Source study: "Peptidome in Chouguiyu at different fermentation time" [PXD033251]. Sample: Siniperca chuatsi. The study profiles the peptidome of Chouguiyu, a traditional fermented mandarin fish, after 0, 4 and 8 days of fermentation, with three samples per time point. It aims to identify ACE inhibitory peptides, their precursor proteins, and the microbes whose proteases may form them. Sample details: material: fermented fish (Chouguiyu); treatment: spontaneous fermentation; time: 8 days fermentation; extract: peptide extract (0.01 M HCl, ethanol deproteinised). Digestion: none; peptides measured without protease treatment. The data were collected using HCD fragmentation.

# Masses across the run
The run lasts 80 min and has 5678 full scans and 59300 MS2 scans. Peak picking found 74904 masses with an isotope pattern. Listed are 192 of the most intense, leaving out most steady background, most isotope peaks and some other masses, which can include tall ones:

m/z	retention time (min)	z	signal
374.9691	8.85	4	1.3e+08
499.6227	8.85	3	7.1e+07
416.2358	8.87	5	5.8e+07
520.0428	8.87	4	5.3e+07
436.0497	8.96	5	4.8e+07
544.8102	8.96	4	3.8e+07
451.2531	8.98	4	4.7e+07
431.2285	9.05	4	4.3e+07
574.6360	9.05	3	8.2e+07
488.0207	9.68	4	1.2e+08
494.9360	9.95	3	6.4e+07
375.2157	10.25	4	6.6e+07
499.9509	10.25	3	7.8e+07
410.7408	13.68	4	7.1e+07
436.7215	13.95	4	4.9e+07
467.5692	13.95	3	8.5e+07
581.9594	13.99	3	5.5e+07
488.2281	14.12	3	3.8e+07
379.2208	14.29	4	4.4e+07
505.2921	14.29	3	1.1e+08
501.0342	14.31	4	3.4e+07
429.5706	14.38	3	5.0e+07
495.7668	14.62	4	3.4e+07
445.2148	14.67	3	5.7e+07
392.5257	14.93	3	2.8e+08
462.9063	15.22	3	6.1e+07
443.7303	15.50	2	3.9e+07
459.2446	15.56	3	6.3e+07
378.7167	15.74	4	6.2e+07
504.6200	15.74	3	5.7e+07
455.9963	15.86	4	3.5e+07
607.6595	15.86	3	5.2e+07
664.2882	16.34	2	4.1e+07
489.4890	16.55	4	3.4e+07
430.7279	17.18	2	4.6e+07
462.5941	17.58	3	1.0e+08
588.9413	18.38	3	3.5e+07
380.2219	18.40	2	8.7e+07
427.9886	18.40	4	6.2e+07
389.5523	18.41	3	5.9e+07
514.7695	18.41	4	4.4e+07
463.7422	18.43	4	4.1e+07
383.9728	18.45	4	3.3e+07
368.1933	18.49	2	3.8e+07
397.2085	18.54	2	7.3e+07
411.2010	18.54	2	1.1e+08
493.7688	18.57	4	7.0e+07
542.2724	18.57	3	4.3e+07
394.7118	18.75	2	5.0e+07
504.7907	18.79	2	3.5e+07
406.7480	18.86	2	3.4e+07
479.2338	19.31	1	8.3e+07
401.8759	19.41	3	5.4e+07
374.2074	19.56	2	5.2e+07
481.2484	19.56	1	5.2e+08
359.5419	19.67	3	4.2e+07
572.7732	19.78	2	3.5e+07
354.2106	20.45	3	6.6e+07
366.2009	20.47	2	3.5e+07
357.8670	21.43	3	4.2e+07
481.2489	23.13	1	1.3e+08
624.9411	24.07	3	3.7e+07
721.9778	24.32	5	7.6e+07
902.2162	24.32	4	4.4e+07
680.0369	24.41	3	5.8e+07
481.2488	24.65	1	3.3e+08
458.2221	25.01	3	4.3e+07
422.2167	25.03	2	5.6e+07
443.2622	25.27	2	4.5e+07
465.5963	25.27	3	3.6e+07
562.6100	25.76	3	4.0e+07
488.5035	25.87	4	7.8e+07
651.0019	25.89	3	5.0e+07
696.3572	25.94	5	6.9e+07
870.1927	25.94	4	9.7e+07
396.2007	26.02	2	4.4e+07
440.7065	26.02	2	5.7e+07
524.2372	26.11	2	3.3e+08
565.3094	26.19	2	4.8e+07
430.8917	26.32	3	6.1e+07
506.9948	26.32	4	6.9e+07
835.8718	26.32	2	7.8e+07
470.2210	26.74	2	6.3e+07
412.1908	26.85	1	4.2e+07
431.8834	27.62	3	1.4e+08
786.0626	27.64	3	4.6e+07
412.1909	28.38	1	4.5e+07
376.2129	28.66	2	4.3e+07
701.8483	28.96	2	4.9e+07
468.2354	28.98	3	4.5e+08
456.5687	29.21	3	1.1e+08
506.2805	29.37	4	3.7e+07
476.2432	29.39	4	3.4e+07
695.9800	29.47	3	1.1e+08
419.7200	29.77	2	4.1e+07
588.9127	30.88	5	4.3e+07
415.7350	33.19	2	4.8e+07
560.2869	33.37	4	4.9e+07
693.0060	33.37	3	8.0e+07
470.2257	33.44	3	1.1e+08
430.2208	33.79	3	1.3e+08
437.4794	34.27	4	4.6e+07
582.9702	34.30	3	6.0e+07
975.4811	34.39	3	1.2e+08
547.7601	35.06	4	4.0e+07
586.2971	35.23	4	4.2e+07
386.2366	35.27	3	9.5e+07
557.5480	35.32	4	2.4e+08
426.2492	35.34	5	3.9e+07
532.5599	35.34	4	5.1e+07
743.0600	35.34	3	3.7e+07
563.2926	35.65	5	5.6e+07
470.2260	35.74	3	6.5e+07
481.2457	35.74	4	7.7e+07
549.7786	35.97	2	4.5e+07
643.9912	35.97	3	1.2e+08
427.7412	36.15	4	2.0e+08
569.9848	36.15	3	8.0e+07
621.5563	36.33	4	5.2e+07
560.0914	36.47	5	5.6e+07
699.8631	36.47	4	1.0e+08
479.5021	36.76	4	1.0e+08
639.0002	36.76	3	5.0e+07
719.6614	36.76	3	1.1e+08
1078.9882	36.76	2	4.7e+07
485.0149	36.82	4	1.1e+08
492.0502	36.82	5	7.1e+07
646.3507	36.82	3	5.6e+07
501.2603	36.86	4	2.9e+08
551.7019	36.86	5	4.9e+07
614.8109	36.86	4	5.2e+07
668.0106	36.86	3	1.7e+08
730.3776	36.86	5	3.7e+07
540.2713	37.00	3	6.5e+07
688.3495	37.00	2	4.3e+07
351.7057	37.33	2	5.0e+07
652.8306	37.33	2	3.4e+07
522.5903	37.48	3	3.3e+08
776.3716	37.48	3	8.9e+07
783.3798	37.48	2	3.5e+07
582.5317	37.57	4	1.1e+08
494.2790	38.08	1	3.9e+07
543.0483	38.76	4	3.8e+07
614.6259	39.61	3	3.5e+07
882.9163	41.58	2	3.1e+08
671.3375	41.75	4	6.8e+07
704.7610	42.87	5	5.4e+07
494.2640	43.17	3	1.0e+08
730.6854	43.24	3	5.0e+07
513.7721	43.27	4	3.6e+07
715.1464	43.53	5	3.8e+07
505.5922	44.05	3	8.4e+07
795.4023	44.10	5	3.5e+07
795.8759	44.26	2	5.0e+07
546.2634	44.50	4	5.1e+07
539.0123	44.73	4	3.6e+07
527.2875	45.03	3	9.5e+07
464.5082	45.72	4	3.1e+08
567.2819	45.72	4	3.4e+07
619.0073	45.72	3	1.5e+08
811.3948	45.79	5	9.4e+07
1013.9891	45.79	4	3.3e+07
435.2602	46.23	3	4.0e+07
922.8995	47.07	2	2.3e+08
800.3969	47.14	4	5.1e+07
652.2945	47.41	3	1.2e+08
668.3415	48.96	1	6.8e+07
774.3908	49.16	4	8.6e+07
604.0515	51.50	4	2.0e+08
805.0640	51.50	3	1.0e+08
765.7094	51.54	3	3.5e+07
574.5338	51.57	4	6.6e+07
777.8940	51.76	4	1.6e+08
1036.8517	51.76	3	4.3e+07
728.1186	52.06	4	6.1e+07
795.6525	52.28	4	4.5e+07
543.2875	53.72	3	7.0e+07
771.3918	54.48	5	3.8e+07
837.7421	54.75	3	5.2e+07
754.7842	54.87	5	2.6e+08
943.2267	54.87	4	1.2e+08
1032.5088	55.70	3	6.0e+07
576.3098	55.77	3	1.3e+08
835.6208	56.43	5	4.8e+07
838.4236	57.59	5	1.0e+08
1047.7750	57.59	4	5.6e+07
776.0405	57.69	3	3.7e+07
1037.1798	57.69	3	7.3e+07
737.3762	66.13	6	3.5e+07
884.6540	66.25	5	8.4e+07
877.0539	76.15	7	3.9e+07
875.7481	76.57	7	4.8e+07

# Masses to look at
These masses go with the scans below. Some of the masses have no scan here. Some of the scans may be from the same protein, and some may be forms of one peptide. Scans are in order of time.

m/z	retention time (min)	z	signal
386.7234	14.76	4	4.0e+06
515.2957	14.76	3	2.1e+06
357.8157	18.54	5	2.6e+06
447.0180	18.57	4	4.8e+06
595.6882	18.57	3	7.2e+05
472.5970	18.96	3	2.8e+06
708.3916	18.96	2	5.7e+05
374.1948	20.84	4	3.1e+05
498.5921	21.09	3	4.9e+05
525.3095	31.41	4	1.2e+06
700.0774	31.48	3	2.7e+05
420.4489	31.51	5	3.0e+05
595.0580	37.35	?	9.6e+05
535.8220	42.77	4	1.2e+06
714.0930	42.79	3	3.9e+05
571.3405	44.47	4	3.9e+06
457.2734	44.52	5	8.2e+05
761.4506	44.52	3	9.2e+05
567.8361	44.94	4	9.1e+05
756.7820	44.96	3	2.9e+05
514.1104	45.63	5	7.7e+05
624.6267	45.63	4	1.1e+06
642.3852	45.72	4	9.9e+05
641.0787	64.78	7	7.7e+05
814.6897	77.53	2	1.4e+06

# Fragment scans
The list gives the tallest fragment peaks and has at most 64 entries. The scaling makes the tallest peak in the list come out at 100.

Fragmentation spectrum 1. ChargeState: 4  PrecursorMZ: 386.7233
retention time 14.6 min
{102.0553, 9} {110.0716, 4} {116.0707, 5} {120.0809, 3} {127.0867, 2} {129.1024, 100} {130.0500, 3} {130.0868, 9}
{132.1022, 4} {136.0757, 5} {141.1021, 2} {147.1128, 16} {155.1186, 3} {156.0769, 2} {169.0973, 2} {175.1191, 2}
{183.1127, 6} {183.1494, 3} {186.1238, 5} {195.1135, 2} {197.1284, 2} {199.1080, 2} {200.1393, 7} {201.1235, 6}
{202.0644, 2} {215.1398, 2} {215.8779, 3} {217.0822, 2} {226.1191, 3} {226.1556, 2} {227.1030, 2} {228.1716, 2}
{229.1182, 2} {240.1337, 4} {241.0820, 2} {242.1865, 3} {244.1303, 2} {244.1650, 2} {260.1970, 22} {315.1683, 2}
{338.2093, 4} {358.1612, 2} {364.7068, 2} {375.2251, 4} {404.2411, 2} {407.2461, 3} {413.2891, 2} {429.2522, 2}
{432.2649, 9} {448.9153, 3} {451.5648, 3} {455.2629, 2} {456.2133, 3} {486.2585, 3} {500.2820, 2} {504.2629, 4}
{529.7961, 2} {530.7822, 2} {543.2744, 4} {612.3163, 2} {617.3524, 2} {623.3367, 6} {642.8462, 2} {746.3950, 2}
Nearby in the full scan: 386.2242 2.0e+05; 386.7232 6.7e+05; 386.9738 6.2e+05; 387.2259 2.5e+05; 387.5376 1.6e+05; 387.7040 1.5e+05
Fragment matches: 147.1128: y1 +K | 260.1970: y2 +L | 375.2251: y3 +D | 504.2629: y4 +E | 617.3524: y5 +I | 746.3950: y6 +E | 530.7822: y9++ +ADK | 623.3367: y11++ +GK | 448.9153: y12+++ +V | 200.1393: b2 +AK | 642.8462: b12++ | 129.1024: y1-H2O | 130.0868: y1-NH3 | 242.1865: y2-H2O | 486.2585: y4-H2O | 183.1127: b2-NH3 | 141.1021: b3-H2O++ | 455.2629: b9-H2O++ | 315.1683: int(KAD) | 358.1612: int(IED) | 413.2891: int(KVGK) | 102.0553: Imm-E
Best match: AKVGKADKEIEDLK, 99%
Source protein: Troponin I (B9VJM2, Siniperca chuatsi)

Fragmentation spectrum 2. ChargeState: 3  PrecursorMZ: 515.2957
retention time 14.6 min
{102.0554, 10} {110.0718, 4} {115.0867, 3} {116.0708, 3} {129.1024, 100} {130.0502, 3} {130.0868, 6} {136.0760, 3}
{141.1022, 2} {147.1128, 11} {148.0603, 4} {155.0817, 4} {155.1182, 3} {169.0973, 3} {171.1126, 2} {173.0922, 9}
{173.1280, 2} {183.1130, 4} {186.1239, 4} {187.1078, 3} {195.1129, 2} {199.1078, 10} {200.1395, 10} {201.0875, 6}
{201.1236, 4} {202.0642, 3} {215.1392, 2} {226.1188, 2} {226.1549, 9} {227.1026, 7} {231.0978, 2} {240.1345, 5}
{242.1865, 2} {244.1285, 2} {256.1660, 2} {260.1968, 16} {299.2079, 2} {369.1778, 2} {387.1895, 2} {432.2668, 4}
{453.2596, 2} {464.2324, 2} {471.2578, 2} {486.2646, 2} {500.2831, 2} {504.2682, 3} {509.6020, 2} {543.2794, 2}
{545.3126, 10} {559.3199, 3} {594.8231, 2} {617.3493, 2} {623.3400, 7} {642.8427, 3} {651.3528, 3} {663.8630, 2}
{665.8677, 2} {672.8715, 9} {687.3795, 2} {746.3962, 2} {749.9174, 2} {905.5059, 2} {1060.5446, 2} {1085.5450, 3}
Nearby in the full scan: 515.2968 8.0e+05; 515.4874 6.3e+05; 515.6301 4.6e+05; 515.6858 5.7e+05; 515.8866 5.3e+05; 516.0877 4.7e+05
Same neutral mass as scan 1, at another charge and at about the same time. Recurring here: scan 1's b2, b12++, y1, y2, y4, y5, y6 and y11++.
Fragment matches: 147.1128: y1 +K | 260.1968: y2 +L | 504.2682: y4 +ED | 617.3493: y5 +I | 746.3962: y6 +E | 1060.5446: y9 +ADK | 594.8231: y10++ +K | 623.3400: y11++ +G | 672.8715: y12++ +V | 200.1395: b2 +AK | 299.2079: b3 +V | 642.8427: b12++ | 129.1024: y1-H2O | 130.0868: y1-NH3 | 242.1865: y2-H2O | 663.8630: y12-H2O++ | 183.1130: b2-NH3 | 141.1022: b3-H2O++ | 102.0554: Imm-E
Best match: AKVGKADKEIEDLK, 99%
Source protein: Troponin I (B9VJM2, Siniperca chuatsi)

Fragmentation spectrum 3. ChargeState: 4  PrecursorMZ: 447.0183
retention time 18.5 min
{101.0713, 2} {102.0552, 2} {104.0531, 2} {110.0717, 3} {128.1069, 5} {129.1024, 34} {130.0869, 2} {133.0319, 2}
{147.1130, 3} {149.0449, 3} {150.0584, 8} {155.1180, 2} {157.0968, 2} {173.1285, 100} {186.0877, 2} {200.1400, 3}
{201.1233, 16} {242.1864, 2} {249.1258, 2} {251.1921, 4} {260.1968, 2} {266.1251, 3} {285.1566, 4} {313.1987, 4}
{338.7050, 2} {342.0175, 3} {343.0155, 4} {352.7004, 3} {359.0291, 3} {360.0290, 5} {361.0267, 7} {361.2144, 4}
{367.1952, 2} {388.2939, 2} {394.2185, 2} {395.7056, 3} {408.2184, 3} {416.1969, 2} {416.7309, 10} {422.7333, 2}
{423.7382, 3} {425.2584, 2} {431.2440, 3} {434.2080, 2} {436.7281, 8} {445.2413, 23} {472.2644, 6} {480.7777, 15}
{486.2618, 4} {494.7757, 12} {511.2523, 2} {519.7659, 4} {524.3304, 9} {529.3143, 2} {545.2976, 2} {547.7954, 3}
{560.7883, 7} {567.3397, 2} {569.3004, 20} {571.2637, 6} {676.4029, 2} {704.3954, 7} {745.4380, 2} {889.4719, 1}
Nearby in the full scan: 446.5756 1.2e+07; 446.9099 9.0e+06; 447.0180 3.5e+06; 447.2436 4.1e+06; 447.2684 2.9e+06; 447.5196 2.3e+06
Relative to scan 2, this peptide measures about 241.18 Da heavier. Recurring here: scan 2's b2, y1 and y2. Moved by the same mass: scan 2's y4 to 745.4380 (y6 here).
Fragment matches: 147.1130: y1 +K | 260.1968: y2 +I | 388.2939: y3 +K | 251.1921: y4++ +L | 745.4380: y6 +ED | 529.3143: y14+++ | 200.1400: b2 +AK | 129.1024: y1-H2O | 130.0869: y1-NH3 | 242.1864: y2-H2O | 102.0552: Imm-E
Best match: AKVGKADKEIEDLKIK, 90%
Source protein: Troponin I (B9VJM2, Siniperca chuatsi)

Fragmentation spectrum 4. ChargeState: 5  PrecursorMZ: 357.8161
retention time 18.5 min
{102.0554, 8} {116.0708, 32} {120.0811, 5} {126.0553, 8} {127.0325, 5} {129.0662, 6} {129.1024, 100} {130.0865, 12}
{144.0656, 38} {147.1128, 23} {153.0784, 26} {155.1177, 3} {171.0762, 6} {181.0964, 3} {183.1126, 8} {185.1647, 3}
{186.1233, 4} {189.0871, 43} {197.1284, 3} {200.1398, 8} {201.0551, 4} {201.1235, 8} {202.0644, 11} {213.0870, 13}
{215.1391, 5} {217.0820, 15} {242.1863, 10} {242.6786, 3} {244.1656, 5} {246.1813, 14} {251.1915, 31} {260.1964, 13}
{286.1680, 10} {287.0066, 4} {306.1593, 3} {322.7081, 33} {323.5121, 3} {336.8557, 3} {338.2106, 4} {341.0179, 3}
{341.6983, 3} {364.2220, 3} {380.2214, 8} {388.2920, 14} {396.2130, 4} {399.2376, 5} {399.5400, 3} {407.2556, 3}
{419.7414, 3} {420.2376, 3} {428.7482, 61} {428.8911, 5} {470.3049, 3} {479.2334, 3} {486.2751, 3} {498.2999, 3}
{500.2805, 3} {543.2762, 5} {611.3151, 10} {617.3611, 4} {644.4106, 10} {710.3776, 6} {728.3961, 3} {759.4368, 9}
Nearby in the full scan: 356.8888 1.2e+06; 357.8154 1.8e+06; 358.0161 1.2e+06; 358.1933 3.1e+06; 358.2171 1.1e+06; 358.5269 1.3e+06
The same neutral mass as scan 3, in a different charge state and at about the same time. Recurring here: that scan's b2, y1, y2, y3 and y4++.
Fragment matches: 147.1128: y1 +K | 260.1964: y2 +I | 388.2920: y3 +K | 251.1915: y4++ +L | 200.1398: b2 +AK | 129.1024: y1-H2O | 130.0865: y1-NH3 | 242.1863: y2-H2O | 242.6786: y4-NH3++ | 364.2220: y6-H2O++ | 183.1126: b2-NH3 | 102.0554: Imm-E
Best match: AKVGKADKEIEDLKIK, 90%
Source protein: Troponin I (B9VJM2, Siniperca chuatsi)

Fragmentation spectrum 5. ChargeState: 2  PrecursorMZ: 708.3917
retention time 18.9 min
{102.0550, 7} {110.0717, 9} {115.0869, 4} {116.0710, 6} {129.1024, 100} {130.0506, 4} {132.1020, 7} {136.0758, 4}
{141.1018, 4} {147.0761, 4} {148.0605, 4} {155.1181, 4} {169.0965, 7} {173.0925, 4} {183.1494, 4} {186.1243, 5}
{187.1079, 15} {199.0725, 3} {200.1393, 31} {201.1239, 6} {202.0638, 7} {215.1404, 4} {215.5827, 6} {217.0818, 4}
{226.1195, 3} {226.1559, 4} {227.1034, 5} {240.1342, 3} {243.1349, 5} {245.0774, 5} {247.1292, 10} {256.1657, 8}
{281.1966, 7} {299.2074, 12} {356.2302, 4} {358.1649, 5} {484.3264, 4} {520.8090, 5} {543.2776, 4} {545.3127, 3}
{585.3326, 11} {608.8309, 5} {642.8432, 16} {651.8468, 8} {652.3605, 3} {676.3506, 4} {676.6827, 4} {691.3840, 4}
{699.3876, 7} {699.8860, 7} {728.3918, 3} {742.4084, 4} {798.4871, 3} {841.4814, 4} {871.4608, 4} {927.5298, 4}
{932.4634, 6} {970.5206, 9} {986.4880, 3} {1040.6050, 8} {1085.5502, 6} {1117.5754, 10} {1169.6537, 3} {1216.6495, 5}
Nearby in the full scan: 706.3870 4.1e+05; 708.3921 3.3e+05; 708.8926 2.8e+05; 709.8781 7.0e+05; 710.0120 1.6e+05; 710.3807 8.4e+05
Relative to scan 1, the neutral mass is about 128.10 Da lighter. Shared peaks include that scan's b2 and b12++. Moved by the same mass: scan 1's y2 to 132.1020 (y1 here), y3 to 247.1292 (y2 here).
Fragment matches: 132.1020: y1 +L | 247.1292: y2 +D | 932.4634: y8 | 1117.5754: y10 +GK | 1216.6495: y11 +V | 608.8309: y11++ | 200.1393: b2 +AK | 299.2074: b3 +V | 356.2302: b4 +G | 484.3264: b5 +K | 798.4871: b8 +ADK | 927.5298: b9 +E | 1040.6050: b10 +I | 520.8090: b10++ | 1169.6537: b11 +E | 585.3326: b11++ | 642.8432: b12++ +D | 358.1649: y3-H2O | 728.3918: y6-H2O | 281.1966: b3-H2O | 699.3876: precursor-H2O++ | 699.8860: precursor-NH3++ | 102.0550: Imm-E
Best match: AKVGKADKEIEDL, 99%
Source protein: Troponin I (B9VJM2, Siniperca chuatsi)

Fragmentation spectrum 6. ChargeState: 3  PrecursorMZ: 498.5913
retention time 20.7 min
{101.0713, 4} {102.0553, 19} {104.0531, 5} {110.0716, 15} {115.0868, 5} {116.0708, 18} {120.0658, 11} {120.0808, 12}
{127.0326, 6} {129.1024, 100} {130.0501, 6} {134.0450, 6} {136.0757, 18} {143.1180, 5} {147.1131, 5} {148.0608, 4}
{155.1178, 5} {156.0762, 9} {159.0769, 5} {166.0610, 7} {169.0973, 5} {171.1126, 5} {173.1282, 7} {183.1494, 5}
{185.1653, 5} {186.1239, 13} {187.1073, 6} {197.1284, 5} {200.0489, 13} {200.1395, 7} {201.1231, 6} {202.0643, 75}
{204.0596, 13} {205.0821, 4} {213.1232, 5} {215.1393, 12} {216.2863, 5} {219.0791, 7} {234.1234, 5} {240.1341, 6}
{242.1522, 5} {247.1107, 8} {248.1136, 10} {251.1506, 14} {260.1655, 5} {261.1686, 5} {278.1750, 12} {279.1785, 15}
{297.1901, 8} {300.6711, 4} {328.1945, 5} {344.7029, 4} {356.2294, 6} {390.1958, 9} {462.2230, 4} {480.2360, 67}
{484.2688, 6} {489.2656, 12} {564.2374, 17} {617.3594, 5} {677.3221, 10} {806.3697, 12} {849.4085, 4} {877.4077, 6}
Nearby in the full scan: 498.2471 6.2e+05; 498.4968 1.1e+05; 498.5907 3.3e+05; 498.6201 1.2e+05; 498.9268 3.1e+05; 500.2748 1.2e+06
Fragment matches: 134.0450: y1 +D | 205.0821: y2 +A | 390.1958: y4 +GK | 489.2656: y5 +V | 617.3594: y6 +K | 344.7029: y7++ +A | 564.2374: b4 | 677.3221: b5 +L | 806.3697: b6 +E | 877.4077: b7 +A | 300.6711: y6-NH3++ | 102.0553: a1 | 849.4085: a7 | 136.0757: Imm-Y
Best match: ERYDLEAKVGKAD, 99%
Source protein: Troponin I (B9VJM2, Siniperca chuatsi)

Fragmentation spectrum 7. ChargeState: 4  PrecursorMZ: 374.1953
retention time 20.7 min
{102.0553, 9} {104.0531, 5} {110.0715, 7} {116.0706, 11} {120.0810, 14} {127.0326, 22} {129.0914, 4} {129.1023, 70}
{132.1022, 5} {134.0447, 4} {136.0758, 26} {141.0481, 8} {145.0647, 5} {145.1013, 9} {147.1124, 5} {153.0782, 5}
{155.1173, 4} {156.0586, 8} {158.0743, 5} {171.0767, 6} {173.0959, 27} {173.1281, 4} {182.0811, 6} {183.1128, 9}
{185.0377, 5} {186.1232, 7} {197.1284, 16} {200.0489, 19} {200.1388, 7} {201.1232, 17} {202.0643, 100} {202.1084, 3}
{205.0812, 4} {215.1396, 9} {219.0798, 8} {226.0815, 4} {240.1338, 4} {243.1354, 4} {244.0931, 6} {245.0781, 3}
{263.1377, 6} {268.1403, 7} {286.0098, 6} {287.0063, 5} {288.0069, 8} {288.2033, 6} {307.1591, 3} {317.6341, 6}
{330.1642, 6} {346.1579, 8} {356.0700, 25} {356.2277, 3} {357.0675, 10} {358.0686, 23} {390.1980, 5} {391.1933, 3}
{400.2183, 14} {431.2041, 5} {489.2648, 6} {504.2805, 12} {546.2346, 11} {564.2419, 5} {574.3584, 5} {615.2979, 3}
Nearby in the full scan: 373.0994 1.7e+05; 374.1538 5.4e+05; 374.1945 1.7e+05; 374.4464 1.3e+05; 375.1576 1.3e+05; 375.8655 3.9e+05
Same neutral mass as scan 6, at another charge and at about the same time. The peaks in common include scan 6's b4, y1, y2, y4 and y5.
Fragment matches: 134.0447: y1 +D | 205.0812: y2 +A | 390.1980: y4 +GK | 489.2648: y5 +V | 564.2419: b4 | 400.2183: y8-H2O++ | 268.1403: b2-H2O | 431.2041: b3-H2O | 546.2346: b4-H2O | 330.1642: b5-H2O++ | 102.0553: a1 | 136.0758: Imm-Y
Best match: ERYDLEAKVGKAD, 90%
Source protein: Troponin I (B9VJM2, Siniperca chuatsi)

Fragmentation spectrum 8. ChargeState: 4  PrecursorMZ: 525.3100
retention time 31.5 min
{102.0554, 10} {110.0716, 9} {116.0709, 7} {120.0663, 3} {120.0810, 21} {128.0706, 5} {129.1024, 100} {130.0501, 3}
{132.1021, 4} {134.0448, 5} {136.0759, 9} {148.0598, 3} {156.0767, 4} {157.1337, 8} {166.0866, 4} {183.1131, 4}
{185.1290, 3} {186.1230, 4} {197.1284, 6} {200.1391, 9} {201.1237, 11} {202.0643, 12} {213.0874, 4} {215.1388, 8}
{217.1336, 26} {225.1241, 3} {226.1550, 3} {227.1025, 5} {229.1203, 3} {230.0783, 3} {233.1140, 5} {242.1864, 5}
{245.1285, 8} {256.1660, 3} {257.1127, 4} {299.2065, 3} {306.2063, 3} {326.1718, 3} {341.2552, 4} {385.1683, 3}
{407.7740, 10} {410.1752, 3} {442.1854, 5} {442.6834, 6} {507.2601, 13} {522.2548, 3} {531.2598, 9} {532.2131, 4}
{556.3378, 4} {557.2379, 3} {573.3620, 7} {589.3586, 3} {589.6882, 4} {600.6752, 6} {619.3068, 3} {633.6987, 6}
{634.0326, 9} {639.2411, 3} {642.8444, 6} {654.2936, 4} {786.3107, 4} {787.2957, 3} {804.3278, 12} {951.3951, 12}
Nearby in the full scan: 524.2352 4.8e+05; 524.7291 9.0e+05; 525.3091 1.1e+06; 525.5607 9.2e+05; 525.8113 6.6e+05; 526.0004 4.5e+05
Compared with scan 4, the neutral mass is about 313.17 Da heavier. The peaks in common include scan 4's b2. Moved by the same mass, divided by the ion's charge: that scan's y2 to 573.3620 (y5 here), y4++ to 407.7740 (y7++ here).
Fragment matches: 134.0448: y1 +D | 233.1140: y2 +V | 573.3620: y5 +IKV | 407.7740: y7++ +LK | 600.6752: y16+++ | 633.6987: y17+++ +V | 200.1391: b2 +AK | 299.2065: b3 +V | 642.8444: b12++ | 589.6882: b16+++ | 556.3378: y5-NH3 | 183.1131: b2-NH3 | 102.0554: Imm-E | 634.0326: y17+++ iso1
Best match: AKVGKADKEIEDLKIKVVD, 90%
Source protein: Troponin I (B9VJM2, Siniperca chuatsi)

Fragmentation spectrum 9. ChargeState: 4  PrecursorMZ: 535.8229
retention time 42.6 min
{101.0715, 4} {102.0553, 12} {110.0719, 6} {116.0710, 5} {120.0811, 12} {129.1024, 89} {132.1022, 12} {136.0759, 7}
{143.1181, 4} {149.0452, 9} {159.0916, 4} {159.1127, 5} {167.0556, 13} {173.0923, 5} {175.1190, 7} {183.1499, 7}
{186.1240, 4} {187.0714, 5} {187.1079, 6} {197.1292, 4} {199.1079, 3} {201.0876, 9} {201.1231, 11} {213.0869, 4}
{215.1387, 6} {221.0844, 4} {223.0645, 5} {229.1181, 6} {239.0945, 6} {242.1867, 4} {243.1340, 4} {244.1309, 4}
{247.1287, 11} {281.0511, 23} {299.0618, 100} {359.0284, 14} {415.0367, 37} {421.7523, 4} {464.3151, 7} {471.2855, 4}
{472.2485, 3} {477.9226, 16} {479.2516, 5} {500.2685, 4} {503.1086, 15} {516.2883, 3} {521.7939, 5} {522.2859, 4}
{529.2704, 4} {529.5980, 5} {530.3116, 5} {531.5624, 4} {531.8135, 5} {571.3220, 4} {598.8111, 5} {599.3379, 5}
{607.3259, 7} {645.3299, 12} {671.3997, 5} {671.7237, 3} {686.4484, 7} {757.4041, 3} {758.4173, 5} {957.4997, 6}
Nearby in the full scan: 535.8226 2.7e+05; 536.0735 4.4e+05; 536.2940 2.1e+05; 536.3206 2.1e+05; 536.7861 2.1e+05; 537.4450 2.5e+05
Fragment matches: 132.1022: y1 +L | 247.1287: y2 +D | 686.4484: y6 | 464.3151: y8++ +LK | 671.3997: y18+++ | 607.3259: b11++ | 229.1181: y2-H2O | 598.8111: b11-NH3++ | 531.5624: precursor-NH3++++ | 102.0553: Imm-E | 531.8135: precursor-NH3++++ iso1
Best match: KVGKADKEIEDLKIKVVDL, 90%
Source protein: Troponin I (B9VJM2, Siniperca chuatsi)
Looks chimeric with: KKQADSVAELGEQIDNLQR (4+, m/z 536.29): 175.1190: y1 | 571.3220: b5 | 645.3299: y5 | 758.4173: y6 | 957.4997: b9

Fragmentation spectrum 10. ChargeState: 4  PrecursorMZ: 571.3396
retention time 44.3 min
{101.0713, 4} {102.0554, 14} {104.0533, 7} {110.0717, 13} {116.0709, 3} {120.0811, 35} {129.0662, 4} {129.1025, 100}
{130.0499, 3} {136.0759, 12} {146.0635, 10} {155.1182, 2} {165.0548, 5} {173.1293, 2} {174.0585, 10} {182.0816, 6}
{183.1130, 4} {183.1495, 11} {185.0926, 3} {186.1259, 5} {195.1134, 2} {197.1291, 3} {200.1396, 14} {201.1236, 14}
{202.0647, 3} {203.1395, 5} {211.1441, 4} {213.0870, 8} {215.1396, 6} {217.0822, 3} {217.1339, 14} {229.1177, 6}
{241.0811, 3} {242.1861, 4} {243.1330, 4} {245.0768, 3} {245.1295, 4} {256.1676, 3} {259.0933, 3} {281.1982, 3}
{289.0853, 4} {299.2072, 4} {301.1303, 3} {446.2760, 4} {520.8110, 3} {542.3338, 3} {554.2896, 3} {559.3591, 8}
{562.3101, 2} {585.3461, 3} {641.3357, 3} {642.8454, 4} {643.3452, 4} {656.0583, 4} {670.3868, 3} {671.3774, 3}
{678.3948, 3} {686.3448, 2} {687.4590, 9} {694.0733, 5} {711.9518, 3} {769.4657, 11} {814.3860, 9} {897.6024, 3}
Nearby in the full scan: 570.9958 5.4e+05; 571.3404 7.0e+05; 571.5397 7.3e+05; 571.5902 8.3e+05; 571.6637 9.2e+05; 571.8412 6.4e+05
Against scan 8, the neutral mass is about 184.12 Da heavier. Shared peaks include scan 8's b2, b3 and b12++.
Fragment matches: 203.1395: y2 +LA | 200.1396: b2 +AK | 299.2072: b3 +V | 670.3868: b7 | 520.8110: b10++ +KEI | 642.8454: b12++ +ED | 694.0733: b19+++ | 183.1130: b2-NH3 | 281.1982: b3-H2O | 102.0554: Imm-E | 643.3452: b12++ iso1
Best match: AKVGKADKEIEDLKIKVVDLA, 90%
Source protein: Troponin I (B9VJM2, Siniperca chuatsi)

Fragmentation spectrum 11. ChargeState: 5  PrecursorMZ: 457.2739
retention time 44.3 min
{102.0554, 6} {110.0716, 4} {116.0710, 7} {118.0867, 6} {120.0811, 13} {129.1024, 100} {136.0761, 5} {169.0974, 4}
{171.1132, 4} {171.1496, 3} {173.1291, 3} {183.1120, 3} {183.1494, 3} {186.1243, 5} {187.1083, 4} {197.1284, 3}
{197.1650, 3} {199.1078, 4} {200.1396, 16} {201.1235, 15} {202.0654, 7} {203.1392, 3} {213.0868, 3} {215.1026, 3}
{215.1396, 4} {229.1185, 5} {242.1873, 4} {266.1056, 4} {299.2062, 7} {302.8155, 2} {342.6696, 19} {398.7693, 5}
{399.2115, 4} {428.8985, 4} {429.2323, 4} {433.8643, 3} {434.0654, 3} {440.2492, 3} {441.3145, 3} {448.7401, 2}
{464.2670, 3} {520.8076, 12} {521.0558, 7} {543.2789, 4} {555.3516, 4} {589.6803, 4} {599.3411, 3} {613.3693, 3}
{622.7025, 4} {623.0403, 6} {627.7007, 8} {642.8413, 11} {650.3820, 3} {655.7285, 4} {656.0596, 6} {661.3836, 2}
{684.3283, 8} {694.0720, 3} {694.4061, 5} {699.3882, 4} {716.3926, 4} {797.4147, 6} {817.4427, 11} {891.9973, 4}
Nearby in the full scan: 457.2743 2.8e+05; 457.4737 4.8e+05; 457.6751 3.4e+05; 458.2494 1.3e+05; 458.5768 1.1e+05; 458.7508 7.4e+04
Same neutral mass as scan 10, at another charge and at about the same time. The peaks in common include that scan's b2, b3, b10++, b12++, b19+++ and y2.
Fragment matches: 203.1392: y2 +LA | 200.1396: b2 +AK | 299.2062: b3 +V | 555.3516: b6 +GKA | 464.2670: b9++ +DKE | 520.8076: b10++ +I | 642.8413: b12++ +ED | 428.8985: b12+++ | 699.3882: b13++ +L | 589.6803: b16+++ +KIK | 622.7025: b17+++ +V | 655.7285: b18+++ +V | 694.0720: b19+++ +D | 183.1120: b2-NH3 | 102.0554: Imm-E | 429.2323: b12+++ iso1 | 623.0403: b17+++ iso1 | 656.0596: b18+++ iso1 | 694.4061: b19+++ iso1
Best match: AKVGKADKEIEDLKIKVVDLA, 99%
Source protein: Troponin I (B9VJM2, Siniperca chuatsi)

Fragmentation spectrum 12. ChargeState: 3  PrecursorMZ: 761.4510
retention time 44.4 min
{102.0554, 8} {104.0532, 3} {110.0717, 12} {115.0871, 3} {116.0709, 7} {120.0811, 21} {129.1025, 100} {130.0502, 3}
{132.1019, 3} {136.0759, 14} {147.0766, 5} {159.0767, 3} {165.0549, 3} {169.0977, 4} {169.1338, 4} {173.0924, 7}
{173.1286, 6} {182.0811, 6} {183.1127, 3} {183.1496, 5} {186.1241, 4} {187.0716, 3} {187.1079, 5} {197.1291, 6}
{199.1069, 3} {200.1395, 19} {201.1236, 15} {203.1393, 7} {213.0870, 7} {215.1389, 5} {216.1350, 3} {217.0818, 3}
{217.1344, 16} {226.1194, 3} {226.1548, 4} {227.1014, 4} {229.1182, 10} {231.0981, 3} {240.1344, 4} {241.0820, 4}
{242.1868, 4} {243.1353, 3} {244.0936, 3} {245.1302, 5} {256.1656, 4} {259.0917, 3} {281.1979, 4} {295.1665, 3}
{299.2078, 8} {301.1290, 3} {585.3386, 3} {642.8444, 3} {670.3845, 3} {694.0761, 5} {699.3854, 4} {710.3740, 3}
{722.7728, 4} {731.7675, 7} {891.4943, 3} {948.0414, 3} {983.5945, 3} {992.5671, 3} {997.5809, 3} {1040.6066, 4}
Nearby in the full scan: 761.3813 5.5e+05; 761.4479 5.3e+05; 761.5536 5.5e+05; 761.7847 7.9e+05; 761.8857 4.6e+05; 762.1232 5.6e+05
The same neutral mass as scan 10, in a different charge state and at about the same time. Shared peaks include that scan's b2, b3, b7, b12++ and y2.
Fragment matches: 203.1393: y2 +LA | 992.5671: y18++ | 200.1395: b2 +AK | 299.2078: b3 +V | 670.3845: b7 | 1040.6066: b10 +KEI | 642.8444: b12++ +ED | 699.3854: b13++ +L | 891.4943: y16-NH3++ | 183.1127: b2-NH3 | 281.1979: b3-H2O | 102.0554: Imm-E
Best match: AKVGKADKEIEDLKIKVVDLA, 90%
Source protein: Troponin I (B9VJM2, Siniperca chuatsi)

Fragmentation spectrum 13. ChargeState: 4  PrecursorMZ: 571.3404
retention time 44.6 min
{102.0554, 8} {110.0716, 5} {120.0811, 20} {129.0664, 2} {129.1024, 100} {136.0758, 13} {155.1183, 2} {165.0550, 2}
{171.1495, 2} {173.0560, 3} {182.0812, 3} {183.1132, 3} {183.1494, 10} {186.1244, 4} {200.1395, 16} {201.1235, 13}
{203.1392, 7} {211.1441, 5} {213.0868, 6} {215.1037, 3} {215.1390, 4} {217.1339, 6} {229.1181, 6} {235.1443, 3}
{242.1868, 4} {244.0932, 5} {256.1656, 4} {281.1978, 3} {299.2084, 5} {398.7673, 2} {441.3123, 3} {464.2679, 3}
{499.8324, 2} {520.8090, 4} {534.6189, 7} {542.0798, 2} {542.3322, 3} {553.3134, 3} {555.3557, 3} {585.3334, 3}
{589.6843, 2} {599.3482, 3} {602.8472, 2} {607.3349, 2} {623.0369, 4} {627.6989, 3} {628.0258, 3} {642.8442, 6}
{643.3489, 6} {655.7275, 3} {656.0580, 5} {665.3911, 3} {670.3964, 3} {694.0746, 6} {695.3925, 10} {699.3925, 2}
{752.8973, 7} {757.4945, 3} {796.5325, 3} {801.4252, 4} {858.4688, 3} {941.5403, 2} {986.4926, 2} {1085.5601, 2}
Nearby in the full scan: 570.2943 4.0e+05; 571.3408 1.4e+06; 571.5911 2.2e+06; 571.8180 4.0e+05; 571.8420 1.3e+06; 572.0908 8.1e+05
Same neutral mass as scan 11, at another charge and at about the same time. Shared peaks include scan 11's b9++, b10++, b12++, b13++, b16+++, b18+++, b19+++ and y2.
Fragment matches: 203.1392: y2 +LA | 757.4945: y7 | 499.8324: y9++ +LK | 200.1395: b2 +AK | 299.2084: b3 +V | 555.3557: b6 +GKA | 670.3964: b7 +D | 464.2679: b9++ +KE | 520.8090: b10++ +I | 585.3334: b11++ +E | 642.8442: b12++ +D | 699.3925: b13++ +L | 589.6843: b16+++ +KIK | 655.7275: b18+++ +VV | 694.0746: b19+++ +D | 183.1132: b2-NH3 | 281.1978: b3-H2O | 102.0554: Imm-E | 643.3489: b12++ iso1 | 656.0580: b18+++ iso1
Best match: AKVGKADKEIEDLKIKVVDLA, 99%
Source protein: Troponin I (B9VJM2, Siniperca chuatsi)

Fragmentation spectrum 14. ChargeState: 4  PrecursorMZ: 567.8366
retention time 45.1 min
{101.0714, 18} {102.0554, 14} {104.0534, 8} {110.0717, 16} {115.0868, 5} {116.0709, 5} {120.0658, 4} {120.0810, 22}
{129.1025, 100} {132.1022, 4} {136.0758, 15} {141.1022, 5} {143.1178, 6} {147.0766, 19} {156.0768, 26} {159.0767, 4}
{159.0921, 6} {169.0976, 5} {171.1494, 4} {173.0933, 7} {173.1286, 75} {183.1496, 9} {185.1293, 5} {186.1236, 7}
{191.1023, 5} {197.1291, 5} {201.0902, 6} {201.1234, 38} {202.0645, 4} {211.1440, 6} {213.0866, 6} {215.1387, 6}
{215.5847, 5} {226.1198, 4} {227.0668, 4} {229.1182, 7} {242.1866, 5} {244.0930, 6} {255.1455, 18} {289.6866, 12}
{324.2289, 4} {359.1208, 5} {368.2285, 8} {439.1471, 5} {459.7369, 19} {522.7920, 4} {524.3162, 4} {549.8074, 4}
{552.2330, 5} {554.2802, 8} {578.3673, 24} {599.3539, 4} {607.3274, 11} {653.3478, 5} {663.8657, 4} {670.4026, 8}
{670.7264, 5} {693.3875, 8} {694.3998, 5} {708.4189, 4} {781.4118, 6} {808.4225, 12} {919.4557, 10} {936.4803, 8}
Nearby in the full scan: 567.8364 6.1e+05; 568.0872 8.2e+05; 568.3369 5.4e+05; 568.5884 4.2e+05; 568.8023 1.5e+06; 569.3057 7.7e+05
Fragment matches: 147.0766: y2 +AG | 599.3539: b6 | 549.8074: b10++ | 607.3274: b11++ +D | 663.8657: b12++ +L | 670.4026: b18+++ | 211.1440: b2-NH3 | 102.0554: Imm-E
Best match: KVGKADKEIEDLKIKVVDLAG, 90%
Source protein: Troponin I (B9VJM2, Siniperca chuatsi)

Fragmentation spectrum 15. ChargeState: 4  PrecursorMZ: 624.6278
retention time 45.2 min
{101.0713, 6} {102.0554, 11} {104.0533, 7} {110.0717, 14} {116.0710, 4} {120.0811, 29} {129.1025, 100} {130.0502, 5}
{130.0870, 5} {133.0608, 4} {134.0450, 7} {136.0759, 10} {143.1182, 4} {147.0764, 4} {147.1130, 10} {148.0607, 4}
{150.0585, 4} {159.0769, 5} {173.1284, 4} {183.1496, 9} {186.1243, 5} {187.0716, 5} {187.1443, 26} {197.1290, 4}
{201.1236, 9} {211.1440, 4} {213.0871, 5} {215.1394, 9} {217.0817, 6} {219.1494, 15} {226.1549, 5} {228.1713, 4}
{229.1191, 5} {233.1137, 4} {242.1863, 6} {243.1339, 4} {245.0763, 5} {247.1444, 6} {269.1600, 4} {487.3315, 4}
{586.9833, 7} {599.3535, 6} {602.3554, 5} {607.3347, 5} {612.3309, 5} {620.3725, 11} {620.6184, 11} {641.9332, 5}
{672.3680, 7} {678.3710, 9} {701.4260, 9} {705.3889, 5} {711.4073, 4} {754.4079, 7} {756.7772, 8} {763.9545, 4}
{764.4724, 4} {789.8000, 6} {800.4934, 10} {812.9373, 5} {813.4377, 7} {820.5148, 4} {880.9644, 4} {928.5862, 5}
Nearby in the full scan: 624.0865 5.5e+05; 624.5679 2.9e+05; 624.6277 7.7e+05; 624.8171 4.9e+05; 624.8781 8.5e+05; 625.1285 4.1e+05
Compared with scan 9, the neutral mass is about 355.22 Da heavier. The peaks in common include scan 9's b11++. Shifted by that mass, divided by the ion's charge: scan 9's y1 to 487.3315 (y5 here), y2 to 602.3554 (y6 here), y8++ to 641.9332 (y12++ here), y18+++ to 789.8000 (y22+++ here).
Fragment matches: 147.1130: y1 +K | 487.3315: y5 | 602.3554: y6 +D | 701.4260: y7 +V | 800.4934: y8 +V | 928.5862: y9 +K | 641.9332: y12++ +LKI | 763.9545: y14++ +ED | 820.5148: y15++ +I | 756.7772: y21+++ | 789.8000: y22+++ +V | 228.1713: b2 +KV | 599.3535: b6 | 607.3347: b11++ | 129.1025: y1-H2O | 130.0870: y1-NH3 | 211.1440: b2-NH3 | 620.3725: precursor-NH3++++ | 102.0554: Imm-E | 620.6184: precursor-NH3++++ iso1
Best match: KVGKADKEIEDLKIKVVDLAGVK, 99%
Source protein: Troponin I (B9VJM2, Siniperca chuatsi)

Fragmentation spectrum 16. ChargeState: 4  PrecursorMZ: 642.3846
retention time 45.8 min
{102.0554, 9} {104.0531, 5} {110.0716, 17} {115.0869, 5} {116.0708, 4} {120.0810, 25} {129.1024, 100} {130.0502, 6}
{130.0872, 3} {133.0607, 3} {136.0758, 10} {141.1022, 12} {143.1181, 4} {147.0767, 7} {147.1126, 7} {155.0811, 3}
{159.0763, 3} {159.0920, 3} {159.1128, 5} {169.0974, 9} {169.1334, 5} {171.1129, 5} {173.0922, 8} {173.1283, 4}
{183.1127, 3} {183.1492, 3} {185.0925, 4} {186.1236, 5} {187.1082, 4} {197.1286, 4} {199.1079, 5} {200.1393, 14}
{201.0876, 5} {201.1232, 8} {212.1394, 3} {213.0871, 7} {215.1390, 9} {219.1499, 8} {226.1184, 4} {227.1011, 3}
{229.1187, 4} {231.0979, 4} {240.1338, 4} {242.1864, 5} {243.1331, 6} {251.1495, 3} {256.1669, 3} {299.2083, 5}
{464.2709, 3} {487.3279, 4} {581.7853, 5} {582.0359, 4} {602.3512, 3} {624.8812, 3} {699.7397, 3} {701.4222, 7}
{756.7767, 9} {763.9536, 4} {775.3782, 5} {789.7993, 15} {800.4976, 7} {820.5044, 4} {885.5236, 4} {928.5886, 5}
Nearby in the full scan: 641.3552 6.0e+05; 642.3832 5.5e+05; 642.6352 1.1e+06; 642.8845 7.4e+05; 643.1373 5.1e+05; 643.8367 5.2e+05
Against scan 15, the neutral mass is about 71.03 Da heavier. The peaks in common include scan 15's y6, y7, y8, y9, y14++, y15++, y21+++ and y22+++.
Fragment matches: 147.1126: y1 +K | 487.3279: y5 | 602.3512: y6 +D | 701.4222: y7 +V | 800.4976: y8 +V | 928.5886: y9 +K | 763.9536: y14++ | 820.5044: y15++ +I | 756.7767: y21+++ | 789.7993: y22+++ +V | 200.1393: b2 +AK | 299.2083: b3 +V | 464.2709: b9++ | 129.1024: y1-H2O | 130.0872: y1-NH3 | 183.1127: b2-NH3 | 141.1022: b3-H2O++ | 102.0554: Imm-E
Best match: AKVGKADKEIEDLKIKVVDLAGVK, 90%
Source protein: Troponin I (B9VJM2, Siniperca chuatsi)

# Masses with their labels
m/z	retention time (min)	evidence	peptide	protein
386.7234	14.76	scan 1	AKVGKADKEIEDLK	Troponin I (B9VJM2)
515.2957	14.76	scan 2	AKVGKADKEIEDLK	Troponin I (B9VJM2)
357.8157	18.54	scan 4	AKVGKADKEIEDLKIK	Troponin I (B9VJM2)
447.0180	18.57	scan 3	AKVGKADKEIEDLKIK	Troponin I (B9VJM2)
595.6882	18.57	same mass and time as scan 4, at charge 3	AKVGKADKEIEDLKIK	Troponin I (B9VJM2)
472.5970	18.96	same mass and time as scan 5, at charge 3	AKVGKADKEIEDL	Troponin I (B9VJM2)
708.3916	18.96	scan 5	AKVGKADKEIEDL	Troponin I (B9VJM2)
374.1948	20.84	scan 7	ERYDLEAKVGKAD	Troponin I (B9VJM2)
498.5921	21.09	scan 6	ERYDLEAKVGKAD	Troponin I (B9VJM2)
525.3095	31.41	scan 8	AKVGKADKEIEDLKIKVVD	Troponin I (B9VJM2)
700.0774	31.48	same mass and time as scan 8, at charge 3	AKVGKADKEIEDLKIKVVD	Troponin I (B9VJM2)
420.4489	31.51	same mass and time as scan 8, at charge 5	AKVGKADKEIEDLKIKVVD	Troponin I (B9VJM2)
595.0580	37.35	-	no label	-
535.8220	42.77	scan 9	KVGKADKEIEDLKIKVVDL	Troponin I (B9VJM2)
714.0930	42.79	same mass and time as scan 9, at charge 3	KVGKADKEIEDLKIKVVDL	Troponin I (B9VJM2)
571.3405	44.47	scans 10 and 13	AKVGKADKEIEDLKIKVVDLA	Troponin I (B9VJM2)
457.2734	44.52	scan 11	AKVGKADKEIEDLKIKVVDLA	Troponin I (B9VJM2)
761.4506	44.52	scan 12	AKVGKADKEIEDLKIKVVDLA	Troponin I (B9VJM2)
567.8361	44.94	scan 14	KVGKADKEIEDLKIKVVDLAG	Troponin I (B9VJM2)
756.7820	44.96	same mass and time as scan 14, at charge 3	KVGKADKEIEDLKIKVVDLAG	Troponin I (B9VJM2)
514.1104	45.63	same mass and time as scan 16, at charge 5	AKVGKADKEIEDLKIKVVDLAGVK	Troponin I (B9VJM2)
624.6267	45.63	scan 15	KVGKADKEIEDLKIKVVDLAGVK	Troponin I (B9VJM2)
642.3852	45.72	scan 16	AKVGKADKEIEDLKIKVVDLAGVK	Troponin I (B9VJM2)
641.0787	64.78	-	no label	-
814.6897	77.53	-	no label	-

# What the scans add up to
- Scans 1, 2, 3, 4, 5, 6, 7, 8, 9, 10, 11, 12, 13, 14, 15 and 16: 10 peptides of Troponin I (B9VJM2, Siniperca chuatsi). These scans cover residues 74-103 of its 171 residues.